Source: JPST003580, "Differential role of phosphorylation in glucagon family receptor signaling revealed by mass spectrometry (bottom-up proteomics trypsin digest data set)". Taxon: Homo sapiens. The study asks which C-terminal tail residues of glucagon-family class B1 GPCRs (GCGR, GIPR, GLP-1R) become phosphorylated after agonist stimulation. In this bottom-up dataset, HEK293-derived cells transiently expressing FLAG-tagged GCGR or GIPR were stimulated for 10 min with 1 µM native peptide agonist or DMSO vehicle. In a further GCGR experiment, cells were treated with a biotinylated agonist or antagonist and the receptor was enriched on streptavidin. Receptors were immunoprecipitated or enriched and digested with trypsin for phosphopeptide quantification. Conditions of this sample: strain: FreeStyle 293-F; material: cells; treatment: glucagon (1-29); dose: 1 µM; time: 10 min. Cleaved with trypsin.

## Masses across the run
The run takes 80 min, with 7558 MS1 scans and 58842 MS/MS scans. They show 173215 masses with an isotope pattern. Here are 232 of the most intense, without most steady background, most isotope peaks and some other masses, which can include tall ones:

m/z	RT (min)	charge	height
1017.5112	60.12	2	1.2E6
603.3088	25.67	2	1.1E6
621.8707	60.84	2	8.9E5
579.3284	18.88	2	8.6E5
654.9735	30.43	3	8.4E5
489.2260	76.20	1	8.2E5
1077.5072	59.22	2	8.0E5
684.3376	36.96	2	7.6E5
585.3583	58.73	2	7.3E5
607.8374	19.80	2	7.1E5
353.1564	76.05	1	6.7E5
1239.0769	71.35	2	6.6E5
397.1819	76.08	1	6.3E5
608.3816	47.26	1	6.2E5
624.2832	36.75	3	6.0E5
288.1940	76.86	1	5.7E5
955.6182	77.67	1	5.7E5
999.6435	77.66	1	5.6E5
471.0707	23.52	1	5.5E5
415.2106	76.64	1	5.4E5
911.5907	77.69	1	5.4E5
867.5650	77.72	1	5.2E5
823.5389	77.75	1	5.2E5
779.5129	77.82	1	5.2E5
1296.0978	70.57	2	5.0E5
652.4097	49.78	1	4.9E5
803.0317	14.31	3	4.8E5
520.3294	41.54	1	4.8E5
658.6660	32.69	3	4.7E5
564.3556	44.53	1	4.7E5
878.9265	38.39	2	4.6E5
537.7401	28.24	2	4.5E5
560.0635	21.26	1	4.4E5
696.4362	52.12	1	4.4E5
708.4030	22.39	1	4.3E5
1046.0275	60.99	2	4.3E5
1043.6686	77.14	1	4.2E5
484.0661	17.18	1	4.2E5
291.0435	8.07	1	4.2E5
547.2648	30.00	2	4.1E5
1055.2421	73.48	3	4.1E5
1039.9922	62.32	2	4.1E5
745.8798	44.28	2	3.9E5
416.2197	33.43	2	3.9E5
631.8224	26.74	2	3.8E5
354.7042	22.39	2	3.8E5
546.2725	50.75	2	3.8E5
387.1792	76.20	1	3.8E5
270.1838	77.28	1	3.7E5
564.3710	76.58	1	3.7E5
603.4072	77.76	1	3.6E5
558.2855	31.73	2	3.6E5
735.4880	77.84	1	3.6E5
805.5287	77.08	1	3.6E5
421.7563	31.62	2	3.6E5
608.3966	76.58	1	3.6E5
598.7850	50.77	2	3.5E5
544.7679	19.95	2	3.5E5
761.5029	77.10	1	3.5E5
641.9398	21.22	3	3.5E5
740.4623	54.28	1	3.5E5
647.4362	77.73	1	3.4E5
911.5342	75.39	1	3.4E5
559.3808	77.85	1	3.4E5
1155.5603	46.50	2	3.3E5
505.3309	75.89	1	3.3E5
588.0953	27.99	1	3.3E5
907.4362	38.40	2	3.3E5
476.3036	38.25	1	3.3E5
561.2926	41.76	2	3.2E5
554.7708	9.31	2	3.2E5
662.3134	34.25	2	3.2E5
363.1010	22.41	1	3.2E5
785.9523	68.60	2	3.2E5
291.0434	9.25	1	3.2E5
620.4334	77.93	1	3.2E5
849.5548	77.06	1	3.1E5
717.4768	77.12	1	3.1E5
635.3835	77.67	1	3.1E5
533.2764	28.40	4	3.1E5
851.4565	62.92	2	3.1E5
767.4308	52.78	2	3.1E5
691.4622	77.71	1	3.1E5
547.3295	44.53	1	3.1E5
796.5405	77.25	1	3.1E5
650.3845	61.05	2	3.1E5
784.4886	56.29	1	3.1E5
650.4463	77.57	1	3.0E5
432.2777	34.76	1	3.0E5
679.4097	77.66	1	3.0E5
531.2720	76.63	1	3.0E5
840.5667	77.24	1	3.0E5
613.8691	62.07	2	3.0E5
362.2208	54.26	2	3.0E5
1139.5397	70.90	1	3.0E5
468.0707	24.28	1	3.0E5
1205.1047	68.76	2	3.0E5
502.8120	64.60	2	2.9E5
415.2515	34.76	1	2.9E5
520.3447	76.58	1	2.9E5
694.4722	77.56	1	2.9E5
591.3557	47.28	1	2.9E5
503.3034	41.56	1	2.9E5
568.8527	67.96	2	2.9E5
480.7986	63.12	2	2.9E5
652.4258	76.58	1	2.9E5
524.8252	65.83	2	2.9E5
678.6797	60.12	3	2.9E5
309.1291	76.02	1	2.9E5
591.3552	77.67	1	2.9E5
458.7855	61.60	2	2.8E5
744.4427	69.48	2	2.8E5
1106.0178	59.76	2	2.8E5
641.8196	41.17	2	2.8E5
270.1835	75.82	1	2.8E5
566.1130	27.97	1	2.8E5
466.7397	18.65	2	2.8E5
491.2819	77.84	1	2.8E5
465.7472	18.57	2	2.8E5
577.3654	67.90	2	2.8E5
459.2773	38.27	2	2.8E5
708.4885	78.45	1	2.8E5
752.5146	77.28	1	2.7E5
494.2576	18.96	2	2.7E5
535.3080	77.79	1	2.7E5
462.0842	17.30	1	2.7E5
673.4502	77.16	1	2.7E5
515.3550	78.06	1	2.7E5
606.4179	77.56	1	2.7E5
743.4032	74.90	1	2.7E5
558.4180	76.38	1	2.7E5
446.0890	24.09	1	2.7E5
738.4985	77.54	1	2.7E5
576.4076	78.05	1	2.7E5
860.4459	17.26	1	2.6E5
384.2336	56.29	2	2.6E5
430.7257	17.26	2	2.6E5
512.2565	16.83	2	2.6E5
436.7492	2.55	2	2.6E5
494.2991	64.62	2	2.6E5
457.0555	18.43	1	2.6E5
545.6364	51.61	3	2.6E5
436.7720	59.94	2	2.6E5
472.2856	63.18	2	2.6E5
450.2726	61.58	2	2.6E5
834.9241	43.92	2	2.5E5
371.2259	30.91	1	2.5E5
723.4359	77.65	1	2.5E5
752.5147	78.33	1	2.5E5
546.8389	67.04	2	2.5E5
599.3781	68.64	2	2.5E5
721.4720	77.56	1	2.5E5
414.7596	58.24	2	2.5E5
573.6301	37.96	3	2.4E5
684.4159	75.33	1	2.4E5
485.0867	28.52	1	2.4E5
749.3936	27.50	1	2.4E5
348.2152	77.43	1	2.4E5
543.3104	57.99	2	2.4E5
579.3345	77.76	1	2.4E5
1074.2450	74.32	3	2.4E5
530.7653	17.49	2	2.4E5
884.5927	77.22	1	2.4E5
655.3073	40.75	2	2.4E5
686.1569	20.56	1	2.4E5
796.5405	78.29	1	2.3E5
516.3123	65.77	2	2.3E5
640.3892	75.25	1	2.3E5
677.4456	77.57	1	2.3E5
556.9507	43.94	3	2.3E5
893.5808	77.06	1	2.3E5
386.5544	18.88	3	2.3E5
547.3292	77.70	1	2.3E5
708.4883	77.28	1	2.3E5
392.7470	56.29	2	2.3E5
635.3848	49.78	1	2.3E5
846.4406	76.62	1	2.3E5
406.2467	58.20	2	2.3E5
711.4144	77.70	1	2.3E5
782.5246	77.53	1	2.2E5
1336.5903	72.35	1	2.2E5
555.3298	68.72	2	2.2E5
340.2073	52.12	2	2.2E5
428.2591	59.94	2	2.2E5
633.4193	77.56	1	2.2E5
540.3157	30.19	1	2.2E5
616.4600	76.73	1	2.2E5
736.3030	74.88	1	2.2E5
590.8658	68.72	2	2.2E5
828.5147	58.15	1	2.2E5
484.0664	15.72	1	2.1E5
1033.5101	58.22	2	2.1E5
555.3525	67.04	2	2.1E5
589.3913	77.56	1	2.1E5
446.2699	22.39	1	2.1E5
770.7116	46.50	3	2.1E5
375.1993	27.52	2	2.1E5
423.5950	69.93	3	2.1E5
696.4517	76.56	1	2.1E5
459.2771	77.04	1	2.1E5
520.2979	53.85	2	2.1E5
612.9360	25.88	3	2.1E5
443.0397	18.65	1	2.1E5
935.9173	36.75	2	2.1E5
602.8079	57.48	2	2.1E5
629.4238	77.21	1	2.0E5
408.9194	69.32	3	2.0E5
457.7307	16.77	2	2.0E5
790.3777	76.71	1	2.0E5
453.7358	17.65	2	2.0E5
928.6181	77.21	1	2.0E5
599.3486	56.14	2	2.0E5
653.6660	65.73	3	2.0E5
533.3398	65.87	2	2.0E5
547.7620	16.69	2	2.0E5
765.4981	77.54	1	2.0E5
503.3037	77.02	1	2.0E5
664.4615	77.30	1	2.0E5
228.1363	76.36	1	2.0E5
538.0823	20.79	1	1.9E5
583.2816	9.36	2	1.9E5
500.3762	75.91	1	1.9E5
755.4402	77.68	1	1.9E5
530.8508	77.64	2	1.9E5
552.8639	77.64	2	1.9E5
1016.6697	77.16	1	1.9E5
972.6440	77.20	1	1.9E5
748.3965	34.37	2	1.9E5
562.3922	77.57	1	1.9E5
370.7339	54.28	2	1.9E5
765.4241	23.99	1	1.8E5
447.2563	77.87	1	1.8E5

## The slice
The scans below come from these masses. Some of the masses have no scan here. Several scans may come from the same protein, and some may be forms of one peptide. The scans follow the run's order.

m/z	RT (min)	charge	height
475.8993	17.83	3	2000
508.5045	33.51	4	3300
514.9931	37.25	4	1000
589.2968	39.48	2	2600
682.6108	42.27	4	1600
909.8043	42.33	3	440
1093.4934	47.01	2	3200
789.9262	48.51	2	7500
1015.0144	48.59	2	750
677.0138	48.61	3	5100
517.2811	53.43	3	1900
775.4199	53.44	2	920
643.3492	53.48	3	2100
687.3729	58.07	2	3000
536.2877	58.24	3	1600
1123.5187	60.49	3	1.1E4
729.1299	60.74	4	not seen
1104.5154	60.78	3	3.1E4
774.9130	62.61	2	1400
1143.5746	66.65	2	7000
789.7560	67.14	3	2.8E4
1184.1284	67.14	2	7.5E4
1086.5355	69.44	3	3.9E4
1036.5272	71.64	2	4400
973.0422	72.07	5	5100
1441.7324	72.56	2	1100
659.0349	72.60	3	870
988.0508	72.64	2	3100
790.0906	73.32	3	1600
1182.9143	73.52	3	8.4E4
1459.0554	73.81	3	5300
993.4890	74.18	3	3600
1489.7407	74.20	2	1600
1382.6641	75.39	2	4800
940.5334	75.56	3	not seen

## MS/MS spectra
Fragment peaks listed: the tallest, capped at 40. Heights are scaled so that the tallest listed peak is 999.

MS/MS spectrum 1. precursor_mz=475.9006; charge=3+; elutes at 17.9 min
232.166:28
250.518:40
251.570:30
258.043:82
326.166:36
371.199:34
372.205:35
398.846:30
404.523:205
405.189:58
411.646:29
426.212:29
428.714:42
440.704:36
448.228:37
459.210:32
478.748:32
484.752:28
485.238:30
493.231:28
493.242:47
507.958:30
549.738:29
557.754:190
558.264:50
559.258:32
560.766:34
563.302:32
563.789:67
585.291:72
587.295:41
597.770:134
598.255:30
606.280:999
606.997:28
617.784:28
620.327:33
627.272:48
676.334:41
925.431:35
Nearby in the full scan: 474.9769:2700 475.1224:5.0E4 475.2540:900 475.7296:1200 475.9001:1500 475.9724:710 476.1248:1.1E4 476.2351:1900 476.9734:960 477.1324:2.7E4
Rank 1: unassigned

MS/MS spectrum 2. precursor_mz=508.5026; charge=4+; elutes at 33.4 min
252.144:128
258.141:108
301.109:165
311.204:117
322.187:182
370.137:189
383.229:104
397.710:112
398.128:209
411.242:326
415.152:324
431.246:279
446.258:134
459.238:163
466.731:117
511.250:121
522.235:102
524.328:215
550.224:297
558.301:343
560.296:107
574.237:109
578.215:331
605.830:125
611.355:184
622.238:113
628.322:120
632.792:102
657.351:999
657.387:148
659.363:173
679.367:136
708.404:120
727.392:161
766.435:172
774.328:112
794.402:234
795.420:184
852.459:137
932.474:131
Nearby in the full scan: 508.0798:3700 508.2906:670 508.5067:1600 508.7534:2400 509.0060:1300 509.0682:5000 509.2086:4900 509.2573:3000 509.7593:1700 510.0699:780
Rank 1: [+57.0215]-DQNYPGAIAIHHPNVAEK - very weak
Protein: Protease 1 (P15636, Achromobacter lyticus), a common contaminant, if the peptide is right
Annotated peaks: 258.141: y2-H2O+, 301.109: b2+, 322.187: internal AIH, 397.710: y7++, 398.128: b3-NH3+, 415.152: b3+, 446.258: y4+, 459.238: internal AIHH, 511.250: internal PNVAE, 550.224: a4+, 558.301: y10++, 560.296: y5+, 578.215: b4+, 605.830: y11-H2O++, 657.351: y6+, 727.392: y14++, 794.402: y7+

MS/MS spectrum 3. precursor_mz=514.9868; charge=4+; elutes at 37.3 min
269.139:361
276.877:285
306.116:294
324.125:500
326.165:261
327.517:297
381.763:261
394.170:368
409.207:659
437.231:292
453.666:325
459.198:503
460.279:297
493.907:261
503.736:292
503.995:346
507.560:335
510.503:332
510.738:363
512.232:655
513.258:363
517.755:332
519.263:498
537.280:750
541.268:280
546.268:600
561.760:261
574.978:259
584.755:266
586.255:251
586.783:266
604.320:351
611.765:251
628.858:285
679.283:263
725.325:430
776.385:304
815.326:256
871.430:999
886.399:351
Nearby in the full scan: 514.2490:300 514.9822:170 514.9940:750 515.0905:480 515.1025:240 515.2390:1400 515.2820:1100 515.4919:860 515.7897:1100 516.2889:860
Rank 1: [+57.0215]-HLQTYGEHYPLDHFDK - very weak
Protein: 2-oxoisovalerate dehydrogenase subunit alpha, mitochondrial (BCKDHA, P12694), if the peptide is right
Annotated peaks: 269.139: b4++, 409.207: y3+, 507.560: y12+++, 510.738: precursor-NH3++++, 512.232: b8++, 517.755: y8++, 519.263: b4-H2O+, 537.280: b4+, 546.268: y4+, 584.755: b9-H2O++, 725.325: internal PLDHFD, 871.430: y7+, 886.399: b7+

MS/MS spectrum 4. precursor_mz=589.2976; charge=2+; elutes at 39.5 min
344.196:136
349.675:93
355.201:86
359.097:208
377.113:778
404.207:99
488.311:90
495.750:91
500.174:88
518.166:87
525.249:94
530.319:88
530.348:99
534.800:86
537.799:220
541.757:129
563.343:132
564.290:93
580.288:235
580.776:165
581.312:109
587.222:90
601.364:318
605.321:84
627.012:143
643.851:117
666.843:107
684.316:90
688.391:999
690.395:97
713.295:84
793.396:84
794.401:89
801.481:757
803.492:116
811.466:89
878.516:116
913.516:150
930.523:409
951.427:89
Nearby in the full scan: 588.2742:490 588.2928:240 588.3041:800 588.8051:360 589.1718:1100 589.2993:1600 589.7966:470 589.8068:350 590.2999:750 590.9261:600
Rank 1: C[+57.0215]SEISAELIR - strong
Protein: Conserved oligomeric Golgi complex subunit 4 (COG4, Q9H9E3)
Annotated peaks: 359.097: b3-H2O+, 377.113: b3+, 580.288: precursor-H2O++, 580.776: precursor-NH3++, 601.364: y5+, 688.391: y6+, 801.481: y7+, 930.523: y8+

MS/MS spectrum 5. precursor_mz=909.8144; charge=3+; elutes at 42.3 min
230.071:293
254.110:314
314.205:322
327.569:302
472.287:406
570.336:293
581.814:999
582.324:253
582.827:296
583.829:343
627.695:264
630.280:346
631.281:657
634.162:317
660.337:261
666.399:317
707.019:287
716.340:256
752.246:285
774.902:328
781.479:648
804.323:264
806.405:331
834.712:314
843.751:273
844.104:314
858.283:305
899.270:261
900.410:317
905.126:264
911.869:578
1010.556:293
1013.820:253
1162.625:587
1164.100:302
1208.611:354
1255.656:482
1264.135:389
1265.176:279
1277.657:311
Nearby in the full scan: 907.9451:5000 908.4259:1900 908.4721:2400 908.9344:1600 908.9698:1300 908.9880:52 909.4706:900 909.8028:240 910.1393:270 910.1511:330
Rank 1: TVLSSSLNNHPQTSVPNASALHPSLR - weak
Protein: CREB-regulated transcription coactivator 3 (CRTC3, Q6UUV7), if the peptide is right
Annotated peaks: 314.205: b3+, 472.287: y4+, 581.814: y11++, 1162.625: y11+, 1164.100: y22++, 1255.656: y24-NH3++, 1264.135: y24++

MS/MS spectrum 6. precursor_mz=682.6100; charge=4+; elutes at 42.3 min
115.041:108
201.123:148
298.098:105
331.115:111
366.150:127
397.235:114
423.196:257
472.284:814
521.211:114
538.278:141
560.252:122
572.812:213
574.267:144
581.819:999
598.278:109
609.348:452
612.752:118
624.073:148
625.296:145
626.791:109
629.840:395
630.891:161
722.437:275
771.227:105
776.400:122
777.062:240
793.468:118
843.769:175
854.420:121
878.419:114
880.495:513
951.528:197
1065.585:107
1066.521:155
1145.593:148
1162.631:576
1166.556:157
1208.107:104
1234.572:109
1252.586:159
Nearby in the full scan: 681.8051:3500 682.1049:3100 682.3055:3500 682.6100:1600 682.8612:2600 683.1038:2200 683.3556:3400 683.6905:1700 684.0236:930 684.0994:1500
Rank 1: TVLSSSLNNHPQTSVPNASALHPSLR - strong
Protein: CREB-regulated transcription coactivator 3 (CRTC3, Q6UUV7)
Annotated peaks: 201.123: b2+, 366.150: internal NNH, 397.235: y7++, 472.284: y4+, 572.812: y11-H2O++, 581.819: y11++, 609.348: y5+, 722.437: y6+, 776.400: y22+++, 793.468: y7+, 880.495: y8+, 951.528: y9+, 1065.585: y10+, 1145.593: y11-NH3+, 1162.631: y11+

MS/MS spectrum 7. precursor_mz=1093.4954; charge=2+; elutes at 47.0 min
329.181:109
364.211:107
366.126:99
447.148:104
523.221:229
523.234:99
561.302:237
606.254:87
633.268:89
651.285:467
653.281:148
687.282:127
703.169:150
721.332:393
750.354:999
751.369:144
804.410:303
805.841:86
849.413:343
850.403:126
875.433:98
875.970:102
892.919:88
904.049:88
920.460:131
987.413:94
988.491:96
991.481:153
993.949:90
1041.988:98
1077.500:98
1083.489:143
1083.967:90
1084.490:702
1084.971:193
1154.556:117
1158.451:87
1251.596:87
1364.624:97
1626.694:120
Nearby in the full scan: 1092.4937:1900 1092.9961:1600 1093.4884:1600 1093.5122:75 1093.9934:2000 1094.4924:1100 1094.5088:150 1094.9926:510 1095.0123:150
Rank 1: TLFQAC[+57.0215]TDEEAAVVQSC[+57.0215]TR - very strong
Protein: Dynein axonemal assembly factor 5 (DNAAF5, Q86Y56)
Annotated peaks: 523.234: y4+, 561.302: b5+, 633.268: y5-H2O+, 651.285: y5+, 721.332: b6+, 750.354: y6+, 849.413: y7+, 920.460: y8+, 1084.490: precursor-H2O++, 1084.971: precursor-NH3++, 1364.624: y12+

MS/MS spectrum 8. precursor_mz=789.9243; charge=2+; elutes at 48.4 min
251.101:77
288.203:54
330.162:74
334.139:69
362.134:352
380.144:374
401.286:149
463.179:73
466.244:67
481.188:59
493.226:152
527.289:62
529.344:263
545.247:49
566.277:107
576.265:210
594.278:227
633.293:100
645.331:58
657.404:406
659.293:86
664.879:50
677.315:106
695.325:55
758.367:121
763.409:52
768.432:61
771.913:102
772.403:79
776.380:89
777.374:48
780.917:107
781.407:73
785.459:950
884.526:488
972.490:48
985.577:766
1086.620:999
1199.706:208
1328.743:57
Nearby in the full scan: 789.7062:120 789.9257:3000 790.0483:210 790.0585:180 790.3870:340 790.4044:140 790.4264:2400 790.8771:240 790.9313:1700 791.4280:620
Rank 1: YSELTTVQQQLIR - very strong
Protein: Exportin-T (XPOT, O43592)
Annotated peaks: 251.101: b2+, 288.203: y2+, 330.162: internal SEL, 362.134: b3-H2O+, 380.144: b3+, 401.286: y3+, 493.226: b4+, 529.344: y4+, 566.277: a5+, 576.265: b5-H2O+, 594.278: b5+, 657.404: y5+, 664.879: y11++, 677.315: b6-H2O+, 695.325: b6+, 768.432: y6-NH3+, 776.380: b7-H2O+, 780.917: precursor-H2O++, 781.407: precursor-NH3++, 785.459: y6+, 884.526: y7+, 985.577: y8+, 1086.620: y9+, 1199.706: y10+, 1328.743: y11+

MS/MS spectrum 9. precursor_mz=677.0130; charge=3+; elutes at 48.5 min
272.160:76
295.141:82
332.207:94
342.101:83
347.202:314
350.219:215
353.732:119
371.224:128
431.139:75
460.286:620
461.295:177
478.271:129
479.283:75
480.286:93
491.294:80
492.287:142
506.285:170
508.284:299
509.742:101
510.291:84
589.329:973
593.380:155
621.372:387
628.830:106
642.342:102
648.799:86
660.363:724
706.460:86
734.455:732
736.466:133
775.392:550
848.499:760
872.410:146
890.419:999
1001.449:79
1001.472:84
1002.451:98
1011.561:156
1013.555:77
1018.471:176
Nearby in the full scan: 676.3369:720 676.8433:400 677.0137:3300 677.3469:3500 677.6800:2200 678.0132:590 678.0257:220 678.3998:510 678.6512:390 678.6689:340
Rank 1: SAIVHLINYQDDAELATR - very strong
Protein: Junction plakoglobin (JUP, P14923)
Annotated peaks: 272.160: b3+, 347.202: y3+, 350.219: internal IVH, 371.224: b4+, 431.139: internal DDAE, 460.286: y4+, 506.285: b9++, 508.284: b5+, 509.742: y9++, 589.329: y5+, 621.372: b6+, 660.363: y6+, 706.460: a7+, 734.455: b7+, 775.392: y7+, 848.499: b8+, 872.410: y8-H2O+, 890.419: y8+, 1001.449: y9-NH3+, 1002.451: y9-NH3+ isotope, 1011.561: b9+, 1018.471: y9+

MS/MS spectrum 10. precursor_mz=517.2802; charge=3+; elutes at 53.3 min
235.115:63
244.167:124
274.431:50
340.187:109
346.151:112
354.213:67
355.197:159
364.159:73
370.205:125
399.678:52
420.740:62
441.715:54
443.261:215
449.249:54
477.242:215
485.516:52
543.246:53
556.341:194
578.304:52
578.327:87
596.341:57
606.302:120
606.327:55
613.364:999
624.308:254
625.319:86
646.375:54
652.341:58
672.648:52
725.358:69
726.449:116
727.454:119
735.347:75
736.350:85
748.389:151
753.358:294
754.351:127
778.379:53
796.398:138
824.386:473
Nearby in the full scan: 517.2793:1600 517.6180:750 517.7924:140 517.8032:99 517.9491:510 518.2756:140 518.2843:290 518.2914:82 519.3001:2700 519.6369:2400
Rank 1: HPELFEALGIAQPK - very strong
Protein: 26S proteasome regulatory subunit 8 (PSMC5, P62195)
Annotated peaks: 235.115: b2+, 244.167: y2+, 340.187: internal PEL, 346.151: b3-H2O+, 354.213: y3-H2O+, 355.197: y3-NH3+, 364.159: b3+, 370.205: internal GIAQ, 443.261: y4+, 449.249: a4+, 477.242: b4+, 556.341: y5+, 596.341: y6-NH3+, 606.302: b5-H2O+, 613.364: y6+, 624.308: b5+, 725.358: a6+, 726.449: y7+, 735.347: b6-H2O+, 753.358: b6+, 796.398: a7+, 824.386: b7+

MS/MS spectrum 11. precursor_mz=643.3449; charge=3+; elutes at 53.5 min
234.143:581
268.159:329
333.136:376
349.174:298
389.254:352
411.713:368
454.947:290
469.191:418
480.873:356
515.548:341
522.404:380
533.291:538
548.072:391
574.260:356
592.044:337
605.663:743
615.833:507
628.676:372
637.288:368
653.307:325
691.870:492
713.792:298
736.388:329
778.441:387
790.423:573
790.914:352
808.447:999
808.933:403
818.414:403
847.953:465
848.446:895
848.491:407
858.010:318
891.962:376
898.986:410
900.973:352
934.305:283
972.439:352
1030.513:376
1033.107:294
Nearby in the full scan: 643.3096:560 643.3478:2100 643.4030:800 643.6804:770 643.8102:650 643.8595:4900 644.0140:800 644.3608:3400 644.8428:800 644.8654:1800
Rank 1: unidentified

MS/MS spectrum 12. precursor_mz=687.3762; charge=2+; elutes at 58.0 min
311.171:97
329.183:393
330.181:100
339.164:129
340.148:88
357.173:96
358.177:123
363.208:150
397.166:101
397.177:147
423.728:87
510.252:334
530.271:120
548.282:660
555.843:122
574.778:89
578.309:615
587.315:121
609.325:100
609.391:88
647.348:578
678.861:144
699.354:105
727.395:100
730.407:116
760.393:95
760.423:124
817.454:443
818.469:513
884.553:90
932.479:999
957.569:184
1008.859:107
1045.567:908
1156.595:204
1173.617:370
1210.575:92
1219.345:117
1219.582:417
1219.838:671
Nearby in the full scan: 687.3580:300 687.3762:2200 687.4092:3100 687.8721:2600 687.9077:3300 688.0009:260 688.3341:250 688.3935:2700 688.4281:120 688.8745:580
Rank 1: SIQLDGLVWGASK - very strong
Protein: Elongation factor 1-delta (EEF1D, P29692)
Annotated peaks: 311.171: b3-H2O+, 329.183: b3+, 357.173: internal QLD, 530.271: y5-H2O+, 548.282: y5+, 578.309: y11-H2O++, 587.315: y11++, 647.348: y6+, 678.861: precursor-NH3++, 727.395: b7+, 760.423: y7+, 817.454: y8+, 932.479: y9+, 1045.567: y10+, 1156.595: y11-NH3+, 1173.617: y11+

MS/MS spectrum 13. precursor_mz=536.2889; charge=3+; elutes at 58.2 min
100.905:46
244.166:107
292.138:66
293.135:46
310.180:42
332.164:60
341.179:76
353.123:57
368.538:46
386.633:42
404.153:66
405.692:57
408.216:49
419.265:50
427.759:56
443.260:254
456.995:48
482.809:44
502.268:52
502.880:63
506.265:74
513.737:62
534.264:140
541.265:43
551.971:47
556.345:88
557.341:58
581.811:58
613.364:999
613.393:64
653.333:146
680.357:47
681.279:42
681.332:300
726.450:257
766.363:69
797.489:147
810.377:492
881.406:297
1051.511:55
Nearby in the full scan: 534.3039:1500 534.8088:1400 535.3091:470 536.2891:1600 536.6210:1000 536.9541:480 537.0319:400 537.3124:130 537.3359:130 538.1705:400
Rank 1: H[+57.0215]PELFEALGIAQPK - weak; or [+57.0215]-HPELFEALGIAQPK - very weak
Same sequence; the site is what is uncertain.
Protein: 26S proteasome regulatory subunit 8 (PSMC5, P62195), if the peptide is right
Annotated peaks for the leading candidate: 244.166: y2+, 292.138: b2+, 332.164: b5-H2O++, 405.692: b6++, 443.260: y4+, 534.264: b4+, 556.345: y5+, 613.364: y6+, 653.333: a5+, 681.332: b5+, 726.450: y7+, 797.489: y8+, 810.377: b6+, 881.406: b7+, 1051.511: b9+

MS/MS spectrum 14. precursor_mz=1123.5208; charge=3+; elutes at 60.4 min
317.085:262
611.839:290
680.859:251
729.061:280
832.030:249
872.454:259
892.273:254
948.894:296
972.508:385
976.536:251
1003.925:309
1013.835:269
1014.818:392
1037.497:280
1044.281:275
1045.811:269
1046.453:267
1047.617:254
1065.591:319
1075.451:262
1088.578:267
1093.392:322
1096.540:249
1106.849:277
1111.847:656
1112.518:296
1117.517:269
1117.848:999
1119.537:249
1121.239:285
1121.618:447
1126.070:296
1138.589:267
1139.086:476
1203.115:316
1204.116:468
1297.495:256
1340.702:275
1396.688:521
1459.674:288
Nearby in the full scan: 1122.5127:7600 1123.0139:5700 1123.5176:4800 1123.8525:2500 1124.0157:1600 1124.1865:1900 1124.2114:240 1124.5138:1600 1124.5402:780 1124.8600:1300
Rank 1: EAESC[+57.0215]DC[+57.0215]LQGFQLTHSLGGGTGSGM[+57.0215]GTLLISK - very weak; or EAESC[+57.0215]DC[+57.0215]LQGFQLTHSLGGGTGSGM[+57.0215]GTLLLSK - very weak
I/L variants: identical fragment masses.
Protein: Tubulin beta-4B chain (TUBB4B, P68371) (or a close relative), if the peptide is right
Annotated peaks for the leading candidate: 972.508: y20++, 976.536: y9+, 1093.392: b9+, 1117.517: precursor-H2O+++, 1117.848: precursor-NH3+++, 1138.589: y23++, 1139.086: y23++ isotope, 1297.495: b11+, 1396.688: y27++

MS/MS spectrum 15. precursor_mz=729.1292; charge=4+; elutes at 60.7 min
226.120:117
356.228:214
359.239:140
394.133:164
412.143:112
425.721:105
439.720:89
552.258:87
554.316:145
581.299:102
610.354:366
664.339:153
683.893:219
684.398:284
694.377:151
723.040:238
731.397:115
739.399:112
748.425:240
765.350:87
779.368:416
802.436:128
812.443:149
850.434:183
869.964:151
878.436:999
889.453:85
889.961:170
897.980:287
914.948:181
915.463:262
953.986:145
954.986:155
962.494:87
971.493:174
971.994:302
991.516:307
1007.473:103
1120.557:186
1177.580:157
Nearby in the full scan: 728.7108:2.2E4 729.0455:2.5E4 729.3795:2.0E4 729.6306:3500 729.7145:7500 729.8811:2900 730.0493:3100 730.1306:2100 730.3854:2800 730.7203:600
Rank 1: no reliable match

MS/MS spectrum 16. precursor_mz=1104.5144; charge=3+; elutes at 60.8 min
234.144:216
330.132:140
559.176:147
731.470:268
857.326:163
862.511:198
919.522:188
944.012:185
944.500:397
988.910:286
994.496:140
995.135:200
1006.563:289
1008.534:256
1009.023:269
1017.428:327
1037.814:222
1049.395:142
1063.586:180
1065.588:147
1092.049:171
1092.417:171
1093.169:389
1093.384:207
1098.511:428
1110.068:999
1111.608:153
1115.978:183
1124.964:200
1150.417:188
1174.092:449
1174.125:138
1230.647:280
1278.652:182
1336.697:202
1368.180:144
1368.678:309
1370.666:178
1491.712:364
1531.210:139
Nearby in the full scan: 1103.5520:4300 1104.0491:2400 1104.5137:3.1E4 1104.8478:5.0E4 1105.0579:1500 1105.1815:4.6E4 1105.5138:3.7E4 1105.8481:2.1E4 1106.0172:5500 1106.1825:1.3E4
Rank 1: EAESC[+57.0215]DC[+57.0215]LQGFQLTHSLGGGTGSGMGTLLISK - weak; or EAESC[+57.0215]DC[+57.0215]LQGFQLTHSLGGGTGSGMGTLLLSK - very weak
I/L variants: identical fragment masses.
Protein: Tubulin beta-4B chain (TUBB4B, P68371) (or a close relative)
Annotated peaks for the leading candidate: 234.144: y2+, 330.132: b3+, 559.176: b5-H2O+, 731.470: y7+, 862.511: y8+, 919.522: y9+, 944.012: y20++, 988.910: b17++, 1006.563: y10+, 1017.428: b18++, 1063.586: y11+, 1093.384: b9+, 1098.511: precursor-H2O+++, 1110.068: y23++, 1115.978: b21-H2O++, 1124.964: b21++, 1150.417: b10+, 1174.092: y24++, 1230.647: y25++, 1278.652: y14+, 1368.180: y27++, 1368.678: y27++ isotope, 1491.712: y29++, 1531.210: b30-NH3++

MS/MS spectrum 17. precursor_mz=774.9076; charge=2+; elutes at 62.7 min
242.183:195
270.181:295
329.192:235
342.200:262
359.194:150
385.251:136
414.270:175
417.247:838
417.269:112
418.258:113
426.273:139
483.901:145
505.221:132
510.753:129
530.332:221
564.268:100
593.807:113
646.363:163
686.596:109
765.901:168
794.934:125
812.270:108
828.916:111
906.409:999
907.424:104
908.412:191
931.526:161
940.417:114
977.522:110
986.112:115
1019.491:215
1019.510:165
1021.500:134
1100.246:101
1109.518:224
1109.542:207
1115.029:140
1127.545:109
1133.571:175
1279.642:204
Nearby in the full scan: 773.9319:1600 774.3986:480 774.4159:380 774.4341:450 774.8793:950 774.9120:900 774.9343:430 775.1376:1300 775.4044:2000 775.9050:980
Rank 1: [+57.0215]-VLFLLGADGGC[+57.0215]ITR - weak
Protein: NADH-ubiquinone oxidoreductase 75 kDa subunit, mitochondrial (NDUFS1, P28331), if the peptide is right
Annotated peaks: 242.183: a2+, 270.181: b2+, 417.247: b3+, 530.332: b4+, 765.901: precursor-H2O++, 906.409: y9+, 1019.491: y10+, 1279.642: y12+

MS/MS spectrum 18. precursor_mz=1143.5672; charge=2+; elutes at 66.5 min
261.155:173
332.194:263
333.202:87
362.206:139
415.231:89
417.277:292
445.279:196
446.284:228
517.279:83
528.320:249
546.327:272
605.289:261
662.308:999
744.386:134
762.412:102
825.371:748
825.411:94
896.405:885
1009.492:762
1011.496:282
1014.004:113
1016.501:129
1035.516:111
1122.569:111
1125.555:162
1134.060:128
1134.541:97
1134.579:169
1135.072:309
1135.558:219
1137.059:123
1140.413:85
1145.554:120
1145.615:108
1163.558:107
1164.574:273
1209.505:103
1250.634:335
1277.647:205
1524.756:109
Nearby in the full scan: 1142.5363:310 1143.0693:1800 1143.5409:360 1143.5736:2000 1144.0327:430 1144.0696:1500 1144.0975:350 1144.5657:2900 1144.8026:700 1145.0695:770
Rank 1: FLAITTDC[+57.0215]LQLLAYGNQESK as its M+1 isotope - moderate; or FLAITTDC[+57.0215]LQ[+0.9840]LLAYGNQESK - very weak; or FLAITTDC[+57.0215]LQ[+0.9840]ILAYGNQESK - very weak
Protein: Junction plakoglobin (JUP, P14923) (or a close relative)
Annotated peaks for the leading candidate: 261.155: b2+, 332.194: b3+, 445.279: b4+, 528.320: b5-H2O+, 546.327: b5+, 605.289: y5+, 662.308: y6+, 744.386: b7-H2O+, 762.412: b7+, 825.371: y7+, 896.405: y8+, 1009.492: y9+, 1035.516: b9+, 1122.569: y10+, 1134.060: precursor-H2O++, 1145.554: b10-H2O+, 1163.558: b10+, 1250.634: y11+

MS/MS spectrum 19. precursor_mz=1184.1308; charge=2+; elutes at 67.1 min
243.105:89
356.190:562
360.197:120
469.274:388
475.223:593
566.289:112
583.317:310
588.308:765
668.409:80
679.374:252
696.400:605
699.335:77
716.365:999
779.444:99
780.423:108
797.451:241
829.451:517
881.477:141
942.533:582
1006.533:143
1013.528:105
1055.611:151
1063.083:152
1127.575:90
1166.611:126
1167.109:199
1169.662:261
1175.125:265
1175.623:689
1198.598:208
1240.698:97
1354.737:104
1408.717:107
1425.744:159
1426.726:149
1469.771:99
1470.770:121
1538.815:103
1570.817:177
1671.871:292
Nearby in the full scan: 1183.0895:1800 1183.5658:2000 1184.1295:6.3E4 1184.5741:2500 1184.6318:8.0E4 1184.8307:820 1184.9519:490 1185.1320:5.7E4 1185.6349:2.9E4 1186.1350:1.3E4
Rank 1: NQILNLTTDNANILLQIDNAR - very strong
Protein: Keratin, type I cytoskeletal 10 (KRT10, P13645) (or a close relative), a common contaminant
Annotated peaks: 243.105: b2+, 356.190: b3+, 360.197: y3+, 469.274: b4+, 475.223: y4+, 566.289: b5-NH3+, 583.317: b5+, 588.308: y5+, 668.409: a6+, 679.374: b6-NH3+, 696.400: b6+, 699.335: y6-NH3+, 716.365: y6+, 779.444: b7-H2O+, 780.423: b7-NH3+, 797.451: b7+, 829.451: y7+, 881.477: b8-NH3+, 942.533: y8+, 1006.533: y18++, 1013.528: b9+, 1055.611: y9+, 1063.083: y19++, 1127.575: b10+, 1169.662: y10+, 1175.125: precursor-H2O++, 1175.623: precursor-NH3++, 1198.598: b11+, 1240.698: y11+, 1354.737: y12+, 1408.717: b13-NH3+, 1425.744: b13+, 1469.771: y13+, 1470.770: y13+ isotope, 1538.815: b14+, 1570.817: y14+, 1671.871: y15+

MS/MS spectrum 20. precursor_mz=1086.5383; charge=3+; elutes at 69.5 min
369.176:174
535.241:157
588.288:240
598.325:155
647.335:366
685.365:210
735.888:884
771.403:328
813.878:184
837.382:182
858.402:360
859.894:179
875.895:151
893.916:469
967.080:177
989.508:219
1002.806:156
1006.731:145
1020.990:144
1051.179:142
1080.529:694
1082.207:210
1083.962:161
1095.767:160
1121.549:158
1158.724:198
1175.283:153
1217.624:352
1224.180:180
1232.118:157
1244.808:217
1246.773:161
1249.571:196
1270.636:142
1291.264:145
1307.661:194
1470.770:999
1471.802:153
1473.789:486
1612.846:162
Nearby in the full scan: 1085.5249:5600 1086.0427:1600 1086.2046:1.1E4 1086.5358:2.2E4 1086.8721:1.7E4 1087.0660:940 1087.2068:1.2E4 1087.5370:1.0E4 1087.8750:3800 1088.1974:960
Rank 1: DLRNVSTGDVNVEMNAAPGVDLTQLLNNMR as its M+1 isotope - strong
Protein: Keratin, type I cytoskeletal 10 (KRT10, P13645) (or a close relative), a common contaminant
Annotated peaks: 369.176: internal PGVD, 598.325: b5+, 647.335: y5+, 685.365: b6+, 735.888: y13++, 771.403: y14++, 813.878: b15-H2O++, 858.402: b16++, 893.916: b17++, 989.508: y8+, 1080.529: precursor-NH3+++, 1217.624: y10+, 1270.636: b12+, 1470.770: y13+, 1612.846: y15+

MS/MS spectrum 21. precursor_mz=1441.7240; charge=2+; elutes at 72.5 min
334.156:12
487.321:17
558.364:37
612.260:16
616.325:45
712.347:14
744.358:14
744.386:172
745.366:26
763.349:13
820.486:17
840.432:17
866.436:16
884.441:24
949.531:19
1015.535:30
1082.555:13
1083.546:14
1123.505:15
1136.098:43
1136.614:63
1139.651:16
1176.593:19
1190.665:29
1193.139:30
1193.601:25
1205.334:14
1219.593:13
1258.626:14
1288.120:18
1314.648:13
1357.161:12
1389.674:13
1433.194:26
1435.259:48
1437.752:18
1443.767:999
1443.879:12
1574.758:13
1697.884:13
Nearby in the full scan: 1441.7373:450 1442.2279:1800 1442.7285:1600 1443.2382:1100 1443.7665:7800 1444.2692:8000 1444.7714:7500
Rank 1: QENANAVLLELLEDTDVSAIPSEVQGK - weak
Protein: Paraneoplastic antigen Ma2 (PNMA2, Q9UL42), if the peptide is right
Annotated peaks: 744.386: y7+, 840.432: b8+, 1015.535: y10+, 1082.555: b10+, 1433.194: precursor-NH3++, 1437.752: b13+, 1574.758: y15+

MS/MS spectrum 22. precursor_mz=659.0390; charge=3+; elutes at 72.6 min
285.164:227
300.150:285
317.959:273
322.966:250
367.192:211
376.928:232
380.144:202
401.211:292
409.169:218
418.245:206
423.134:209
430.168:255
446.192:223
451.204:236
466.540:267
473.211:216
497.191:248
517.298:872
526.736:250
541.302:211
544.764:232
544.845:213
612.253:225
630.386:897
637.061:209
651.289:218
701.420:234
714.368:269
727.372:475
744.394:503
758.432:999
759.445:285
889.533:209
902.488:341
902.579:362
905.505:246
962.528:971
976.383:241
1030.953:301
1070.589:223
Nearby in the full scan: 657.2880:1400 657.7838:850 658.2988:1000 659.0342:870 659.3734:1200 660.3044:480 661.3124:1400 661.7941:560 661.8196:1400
Rank 1: LANFGGLAVGLGFGALAEVAK - strong
Protein: Atypical kinase COQ8A, mitochondrial (COQ8A, Q8NI60)
Annotated peaks: 517.298: y5+, 630.386: y6+, 701.420: y7+, 727.372: b8-NH3+, 744.394: b8+, 758.432: y8+, 905.505: y9+, 962.528: y10+, 1070.589: b12+

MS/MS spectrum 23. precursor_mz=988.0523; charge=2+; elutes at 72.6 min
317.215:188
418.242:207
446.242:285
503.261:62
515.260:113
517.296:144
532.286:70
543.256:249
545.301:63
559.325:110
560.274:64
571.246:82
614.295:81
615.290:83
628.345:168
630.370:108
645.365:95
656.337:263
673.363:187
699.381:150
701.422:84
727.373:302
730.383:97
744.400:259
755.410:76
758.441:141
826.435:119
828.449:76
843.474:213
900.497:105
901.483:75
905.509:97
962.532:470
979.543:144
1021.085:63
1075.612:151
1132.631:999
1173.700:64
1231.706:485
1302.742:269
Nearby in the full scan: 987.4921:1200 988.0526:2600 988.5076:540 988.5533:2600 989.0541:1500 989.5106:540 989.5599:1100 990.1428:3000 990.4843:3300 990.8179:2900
The same neutral mass as scan 22, in a different charge state and at about the same time. Recurring here: that scan's b8+, y5+, y7+, y8+, y9+ and y10+.
Rank 1: LANFGGLAVGLGFGALAEVAK - very strong
Protein: Atypical kinase COQ8A, mitochondrial (COQ8A, Q8NI60)
Annotated peaks: 317.215: y3+, 418.242: a4+, 446.242: b4+, 503.261: b5+, 517.296: y5+, 532.286: a6+, 543.256: b6-NH3+, 560.274: b6+, 630.370: y6+, 656.337: b7-NH3+, 673.363: b7+, 701.422: y7+, 727.373: b8-NH3+, 744.400: b8+, 758.441: y8+, 826.435: b9-NH3+, 843.474: b9+, 900.497: b10+, 905.509: y9+, 962.532: y10+, 979.543: precursor-NH3++, 1075.612: y11+, 1132.631: y12+, 1231.706: y13+, 1302.742: y14+

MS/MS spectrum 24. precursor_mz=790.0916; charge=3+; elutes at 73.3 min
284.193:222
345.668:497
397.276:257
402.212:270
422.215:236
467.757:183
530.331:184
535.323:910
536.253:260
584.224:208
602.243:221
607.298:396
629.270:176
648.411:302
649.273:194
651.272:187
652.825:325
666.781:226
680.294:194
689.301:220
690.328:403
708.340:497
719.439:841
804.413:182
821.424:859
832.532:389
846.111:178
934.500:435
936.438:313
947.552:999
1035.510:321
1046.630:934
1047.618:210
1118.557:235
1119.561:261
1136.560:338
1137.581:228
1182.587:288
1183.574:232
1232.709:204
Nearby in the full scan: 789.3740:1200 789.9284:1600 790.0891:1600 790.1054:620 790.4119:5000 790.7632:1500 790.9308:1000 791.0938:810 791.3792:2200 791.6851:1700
Rank 1: HNAVNATLIDSWVDIAIFQLK - very strong
Protein: Aminoacyl tRNA synthase complex-interacting multifunctional protein 2 (AIMP2, Q13155)
Annotated peaks: 345.668: b7-H2O++, 402.212: b8-H2O++, 422.215: b4+, 467.757: b9++, 535.323: y4+, 536.253: b5+, 607.298: b6+, 648.411: y5+, 652.825: b12-H2O++, 690.328: b7-H2O+, 708.340: b7+, 719.439: y6+, 804.413: b8-NH3+, 821.424: b8+, 832.532: y7+, 934.500: b9+, 947.552: y8+, 1046.630: y9+, 1118.557: b11-H2O+, 1119.561: b11-NH3+, 1136.560: b11+, 1232.709: y10+

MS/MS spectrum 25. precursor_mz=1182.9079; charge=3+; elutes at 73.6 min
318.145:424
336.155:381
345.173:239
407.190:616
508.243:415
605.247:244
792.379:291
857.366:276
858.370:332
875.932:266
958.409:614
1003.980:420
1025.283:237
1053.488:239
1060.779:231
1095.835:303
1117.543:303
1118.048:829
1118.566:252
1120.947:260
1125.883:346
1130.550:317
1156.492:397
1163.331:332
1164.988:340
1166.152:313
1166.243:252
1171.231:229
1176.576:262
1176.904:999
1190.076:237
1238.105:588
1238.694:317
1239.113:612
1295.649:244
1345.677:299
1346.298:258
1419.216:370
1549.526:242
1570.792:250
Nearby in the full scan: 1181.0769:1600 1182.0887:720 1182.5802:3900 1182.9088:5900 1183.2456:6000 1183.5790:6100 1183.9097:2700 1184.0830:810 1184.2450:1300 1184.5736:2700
Rank 1: ATYATSDFTLLELNNAANPAFN[+0.9840]LFWAGWDRR - weak; or ATYATSDFTLLELNNAAN[+0.9840]PAFNLFWAGWDRR - very weak; or ATYATSDFTLLELNN[+0.9840]AANPAFNLFWAGWDRR - very weak
Same sequence; the site is what is uncertain.
Protein: Protease 1 (P15636, Achromobacter lyticus), a common contaminant, if the peptide is right
Annotated peaks for the leading candidate: 318.145: b3-H2O+, 336.155: b3+, 345.173: y5++, 407.190: b4+, 508.243: b5+, 857.366: b8+, 875.932: y14++, 958.409: b9+, 1003.980: y17++, 1053.488: b10-H2O+, 1117.543: y19++, 1176.904: precursor-H2O+++, 1345.677: y23++, 1419.216: y24++, 1570.792: y27++

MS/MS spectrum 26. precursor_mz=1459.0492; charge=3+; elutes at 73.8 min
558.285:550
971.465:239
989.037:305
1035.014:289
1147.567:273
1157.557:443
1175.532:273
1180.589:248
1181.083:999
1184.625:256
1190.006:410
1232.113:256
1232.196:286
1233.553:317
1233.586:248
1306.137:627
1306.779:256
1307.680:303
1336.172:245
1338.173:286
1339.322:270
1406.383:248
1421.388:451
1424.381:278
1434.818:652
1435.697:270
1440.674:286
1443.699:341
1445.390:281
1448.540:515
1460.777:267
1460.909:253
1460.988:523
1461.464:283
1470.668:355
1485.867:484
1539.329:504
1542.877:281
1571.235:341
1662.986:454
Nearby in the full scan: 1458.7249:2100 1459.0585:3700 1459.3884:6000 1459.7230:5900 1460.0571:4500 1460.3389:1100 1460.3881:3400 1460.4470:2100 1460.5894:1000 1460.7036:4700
Rank 1: unknown

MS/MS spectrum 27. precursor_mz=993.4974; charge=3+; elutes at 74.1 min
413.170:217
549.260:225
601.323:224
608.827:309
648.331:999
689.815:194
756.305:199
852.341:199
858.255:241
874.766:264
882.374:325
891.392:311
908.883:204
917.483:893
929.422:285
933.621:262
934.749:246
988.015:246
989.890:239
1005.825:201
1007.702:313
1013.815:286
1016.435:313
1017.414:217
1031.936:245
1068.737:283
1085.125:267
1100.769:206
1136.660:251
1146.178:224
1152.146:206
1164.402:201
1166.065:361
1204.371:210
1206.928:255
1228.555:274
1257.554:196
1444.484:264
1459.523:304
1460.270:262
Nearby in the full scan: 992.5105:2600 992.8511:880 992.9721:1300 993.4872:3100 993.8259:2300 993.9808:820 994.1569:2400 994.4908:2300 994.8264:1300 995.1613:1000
Rank 1: VFSGSAVPAPEEESFEVWLEQATEIVK - weak
Protein: Paraneoplastic antigen Ma2 (PNMA2, Q9UL42), if the peptide is right
Annotated peaks: 549.260: b6+, 608.827: y10++, 648.331: b7+, 917.483: y8+, 1166.065: y20++

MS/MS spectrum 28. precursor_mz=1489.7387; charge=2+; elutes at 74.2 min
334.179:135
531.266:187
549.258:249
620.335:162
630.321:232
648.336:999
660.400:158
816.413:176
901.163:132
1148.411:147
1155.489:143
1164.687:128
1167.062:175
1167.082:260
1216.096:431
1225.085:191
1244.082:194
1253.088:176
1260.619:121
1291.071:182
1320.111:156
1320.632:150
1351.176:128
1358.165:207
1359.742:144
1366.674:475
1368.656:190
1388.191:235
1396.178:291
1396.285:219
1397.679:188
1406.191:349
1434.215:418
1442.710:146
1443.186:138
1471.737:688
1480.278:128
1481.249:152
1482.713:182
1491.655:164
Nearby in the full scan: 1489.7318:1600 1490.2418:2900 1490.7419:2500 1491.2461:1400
Rank 1: VFSGSAVPAPEEESFEVWLEQATEIVK - weak
Protein: Paraneoplastic antigen Ma2 (PNMA2, Q9UL42), if the peptide is right
Annotated peaks: 334.179: b3+, 531.266: b6-H2O+, 549.258: b6+, 630.321: b7-H2O+, 648.336: b7+, 660.400: y6+, 816.413: b9+, 1358.165: y25-NH3++, 1366.674: y25++, 1481.249: precursor-NH3++

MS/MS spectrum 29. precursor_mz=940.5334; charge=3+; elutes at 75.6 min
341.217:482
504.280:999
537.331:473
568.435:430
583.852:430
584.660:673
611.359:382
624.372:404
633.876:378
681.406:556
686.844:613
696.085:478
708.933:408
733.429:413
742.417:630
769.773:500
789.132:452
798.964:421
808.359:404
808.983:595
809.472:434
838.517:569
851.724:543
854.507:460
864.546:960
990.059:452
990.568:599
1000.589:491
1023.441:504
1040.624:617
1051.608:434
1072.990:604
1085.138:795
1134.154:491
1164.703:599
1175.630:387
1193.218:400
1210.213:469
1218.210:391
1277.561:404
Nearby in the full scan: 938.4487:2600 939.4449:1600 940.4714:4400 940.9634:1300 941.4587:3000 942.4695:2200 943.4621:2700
Rank 1: SQAPLLRWVLTLSFLVATVAVGLYAM - weak
Protein: Heme oxygenase 1 (HMOX1, P09601), if the peptide is right
Annotated peaks: 341.217: internal AVGL, 624.372: b11-H2O++, 681.406: b12-NH3++, 733.429: b13++, 854.507: b15-H2O++, 990.059: b18-H2O++, 990.568: b18-NH3++, 1051.608: b9+, 1164.703: b10+, 1210.213: b23-NH3++

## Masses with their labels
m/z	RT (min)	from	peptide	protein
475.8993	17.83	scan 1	unknown	-
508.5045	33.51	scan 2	[+57.0215]-DQNYPGAIAIHHPNVAEK (only a guess)	Protease 1 (P15636) of Achromobacter lyticus, a contaminant, if the peptide is right
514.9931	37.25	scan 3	[+57.0215]-HLQTYGEHYPLDHFDK (only a guess)	BCKDHA, if the peptide is right
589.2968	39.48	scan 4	C[+57.0215]SEISAELIR	COG4
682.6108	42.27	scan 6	TVLSSSLNNHPQTSVPNASALHPSLR	CRTC3
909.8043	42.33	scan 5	TVLSSSLNNHPQTSVPNASALHPSLR (uncertain)	CRTC3, if the peptide is right
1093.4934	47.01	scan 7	TLFQAC[+57.0215]TDEEAAVVQSC[+57.0215]TR	DNAAF5
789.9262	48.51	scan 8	YSELTTVQQQLIR	XPOT
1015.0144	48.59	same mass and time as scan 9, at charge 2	SAIVHLINYQDDAELATR	JUP
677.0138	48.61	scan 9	SAIVHLINYQDDAELATR	JUP
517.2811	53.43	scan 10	HPELFEALGIAQPK	PSMC5
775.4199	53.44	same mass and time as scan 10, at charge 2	HPELFEALGIAQPK	PSMC5
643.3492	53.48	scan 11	unknown	-
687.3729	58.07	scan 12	SIQLDGLVWGASK	EEF1D
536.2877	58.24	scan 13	H[+57.0215]PELFEALGIAQPK (only a guess)	PSMC5, if the peptide is right
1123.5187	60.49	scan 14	EAESC[+57.0215]DC[+57.0215]LQGFQLTHSLGGGTGSGM[+57.0215]GTLLISK (only a guess)	TUBB4B (or a close relative), if the peptide is right
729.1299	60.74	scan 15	unknown	-
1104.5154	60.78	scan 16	EAESC[+57.0215]DC[+57.0215]LQGFQLTHSLGGGTGSGMGTLLISK (I or L uncertain)	TUBB4B (or a close relative)
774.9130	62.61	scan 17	[+57.0215]-VLFLLGADGGC[+57.0215]ITR (only a guess)	NDUFS1, if the peptide is right
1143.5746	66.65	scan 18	FLAITTDC[+57.0215]LQLLAYGNQESK as its M+1 isotope (I or L uncertain)	JUP (or a close relative)
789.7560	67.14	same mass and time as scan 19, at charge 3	NQILNLTTDNANILLQIDNAR	KRT10 (or a close relative), a contaminant
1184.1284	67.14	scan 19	NQILNLTTDNANILLQIDNAR	KRT10 (or a close relative), a contaminant
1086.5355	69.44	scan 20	DLRNVSTGDVNVEMNAAPGVDLTQLLNNMR as its M+1 isotope	KRT10 (or a close relative), a contaminant
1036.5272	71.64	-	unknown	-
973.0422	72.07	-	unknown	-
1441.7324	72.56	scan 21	QENANAVLLELLEDTDVSAIPSEVQGK (uncertain)	PNMA2, if the peptide is right
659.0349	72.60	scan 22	LANFGGLAVGLGFGALAEVAK	COQ8A
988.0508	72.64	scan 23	LANFGGLAVGLGFGALAEVAK	COQ8A
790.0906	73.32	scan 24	HNAVNATLIDSWVDIAIFQLK	AIMP2
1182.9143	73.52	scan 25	ATYATSDFTLLELNNAANPAFN[+0.9840]LFWAGWDRR (uncertain)	Protease 1 (P15636) of Achromobacter lyticus, a contaminant, if the peptide is right
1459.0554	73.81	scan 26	unknown	-
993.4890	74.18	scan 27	VFSGSAVPAPEEESFEVWLEQATEIVK (uncertain)	PNMA2, if the peptide is right
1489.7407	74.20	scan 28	VFSGSAVPAPEEESFEVWLEQATEIVK (uncertain)	PNMA2, if the peptide is right
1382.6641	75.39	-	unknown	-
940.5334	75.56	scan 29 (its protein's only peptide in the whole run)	SQAPLLRWVLTLSFLVATVAVGLYAM (uncertain)	HMOX1, if the peptide is right (rests on one peptide)

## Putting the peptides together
- Scans 9 and 18: 2 peptides of Junction plakoglobin (JUP, P14923). These scans cover residues 125-142 and 284-303 of its 745 residues. 1 of the peptides could also come from a close relative.
- Scans 19 and 20: 2 peptides of Keratin, type I cytoskeletal 10 (KRT10, P13645), a common contaminant. These scans cover residues 208-228 and 293-322 of its 584 residues.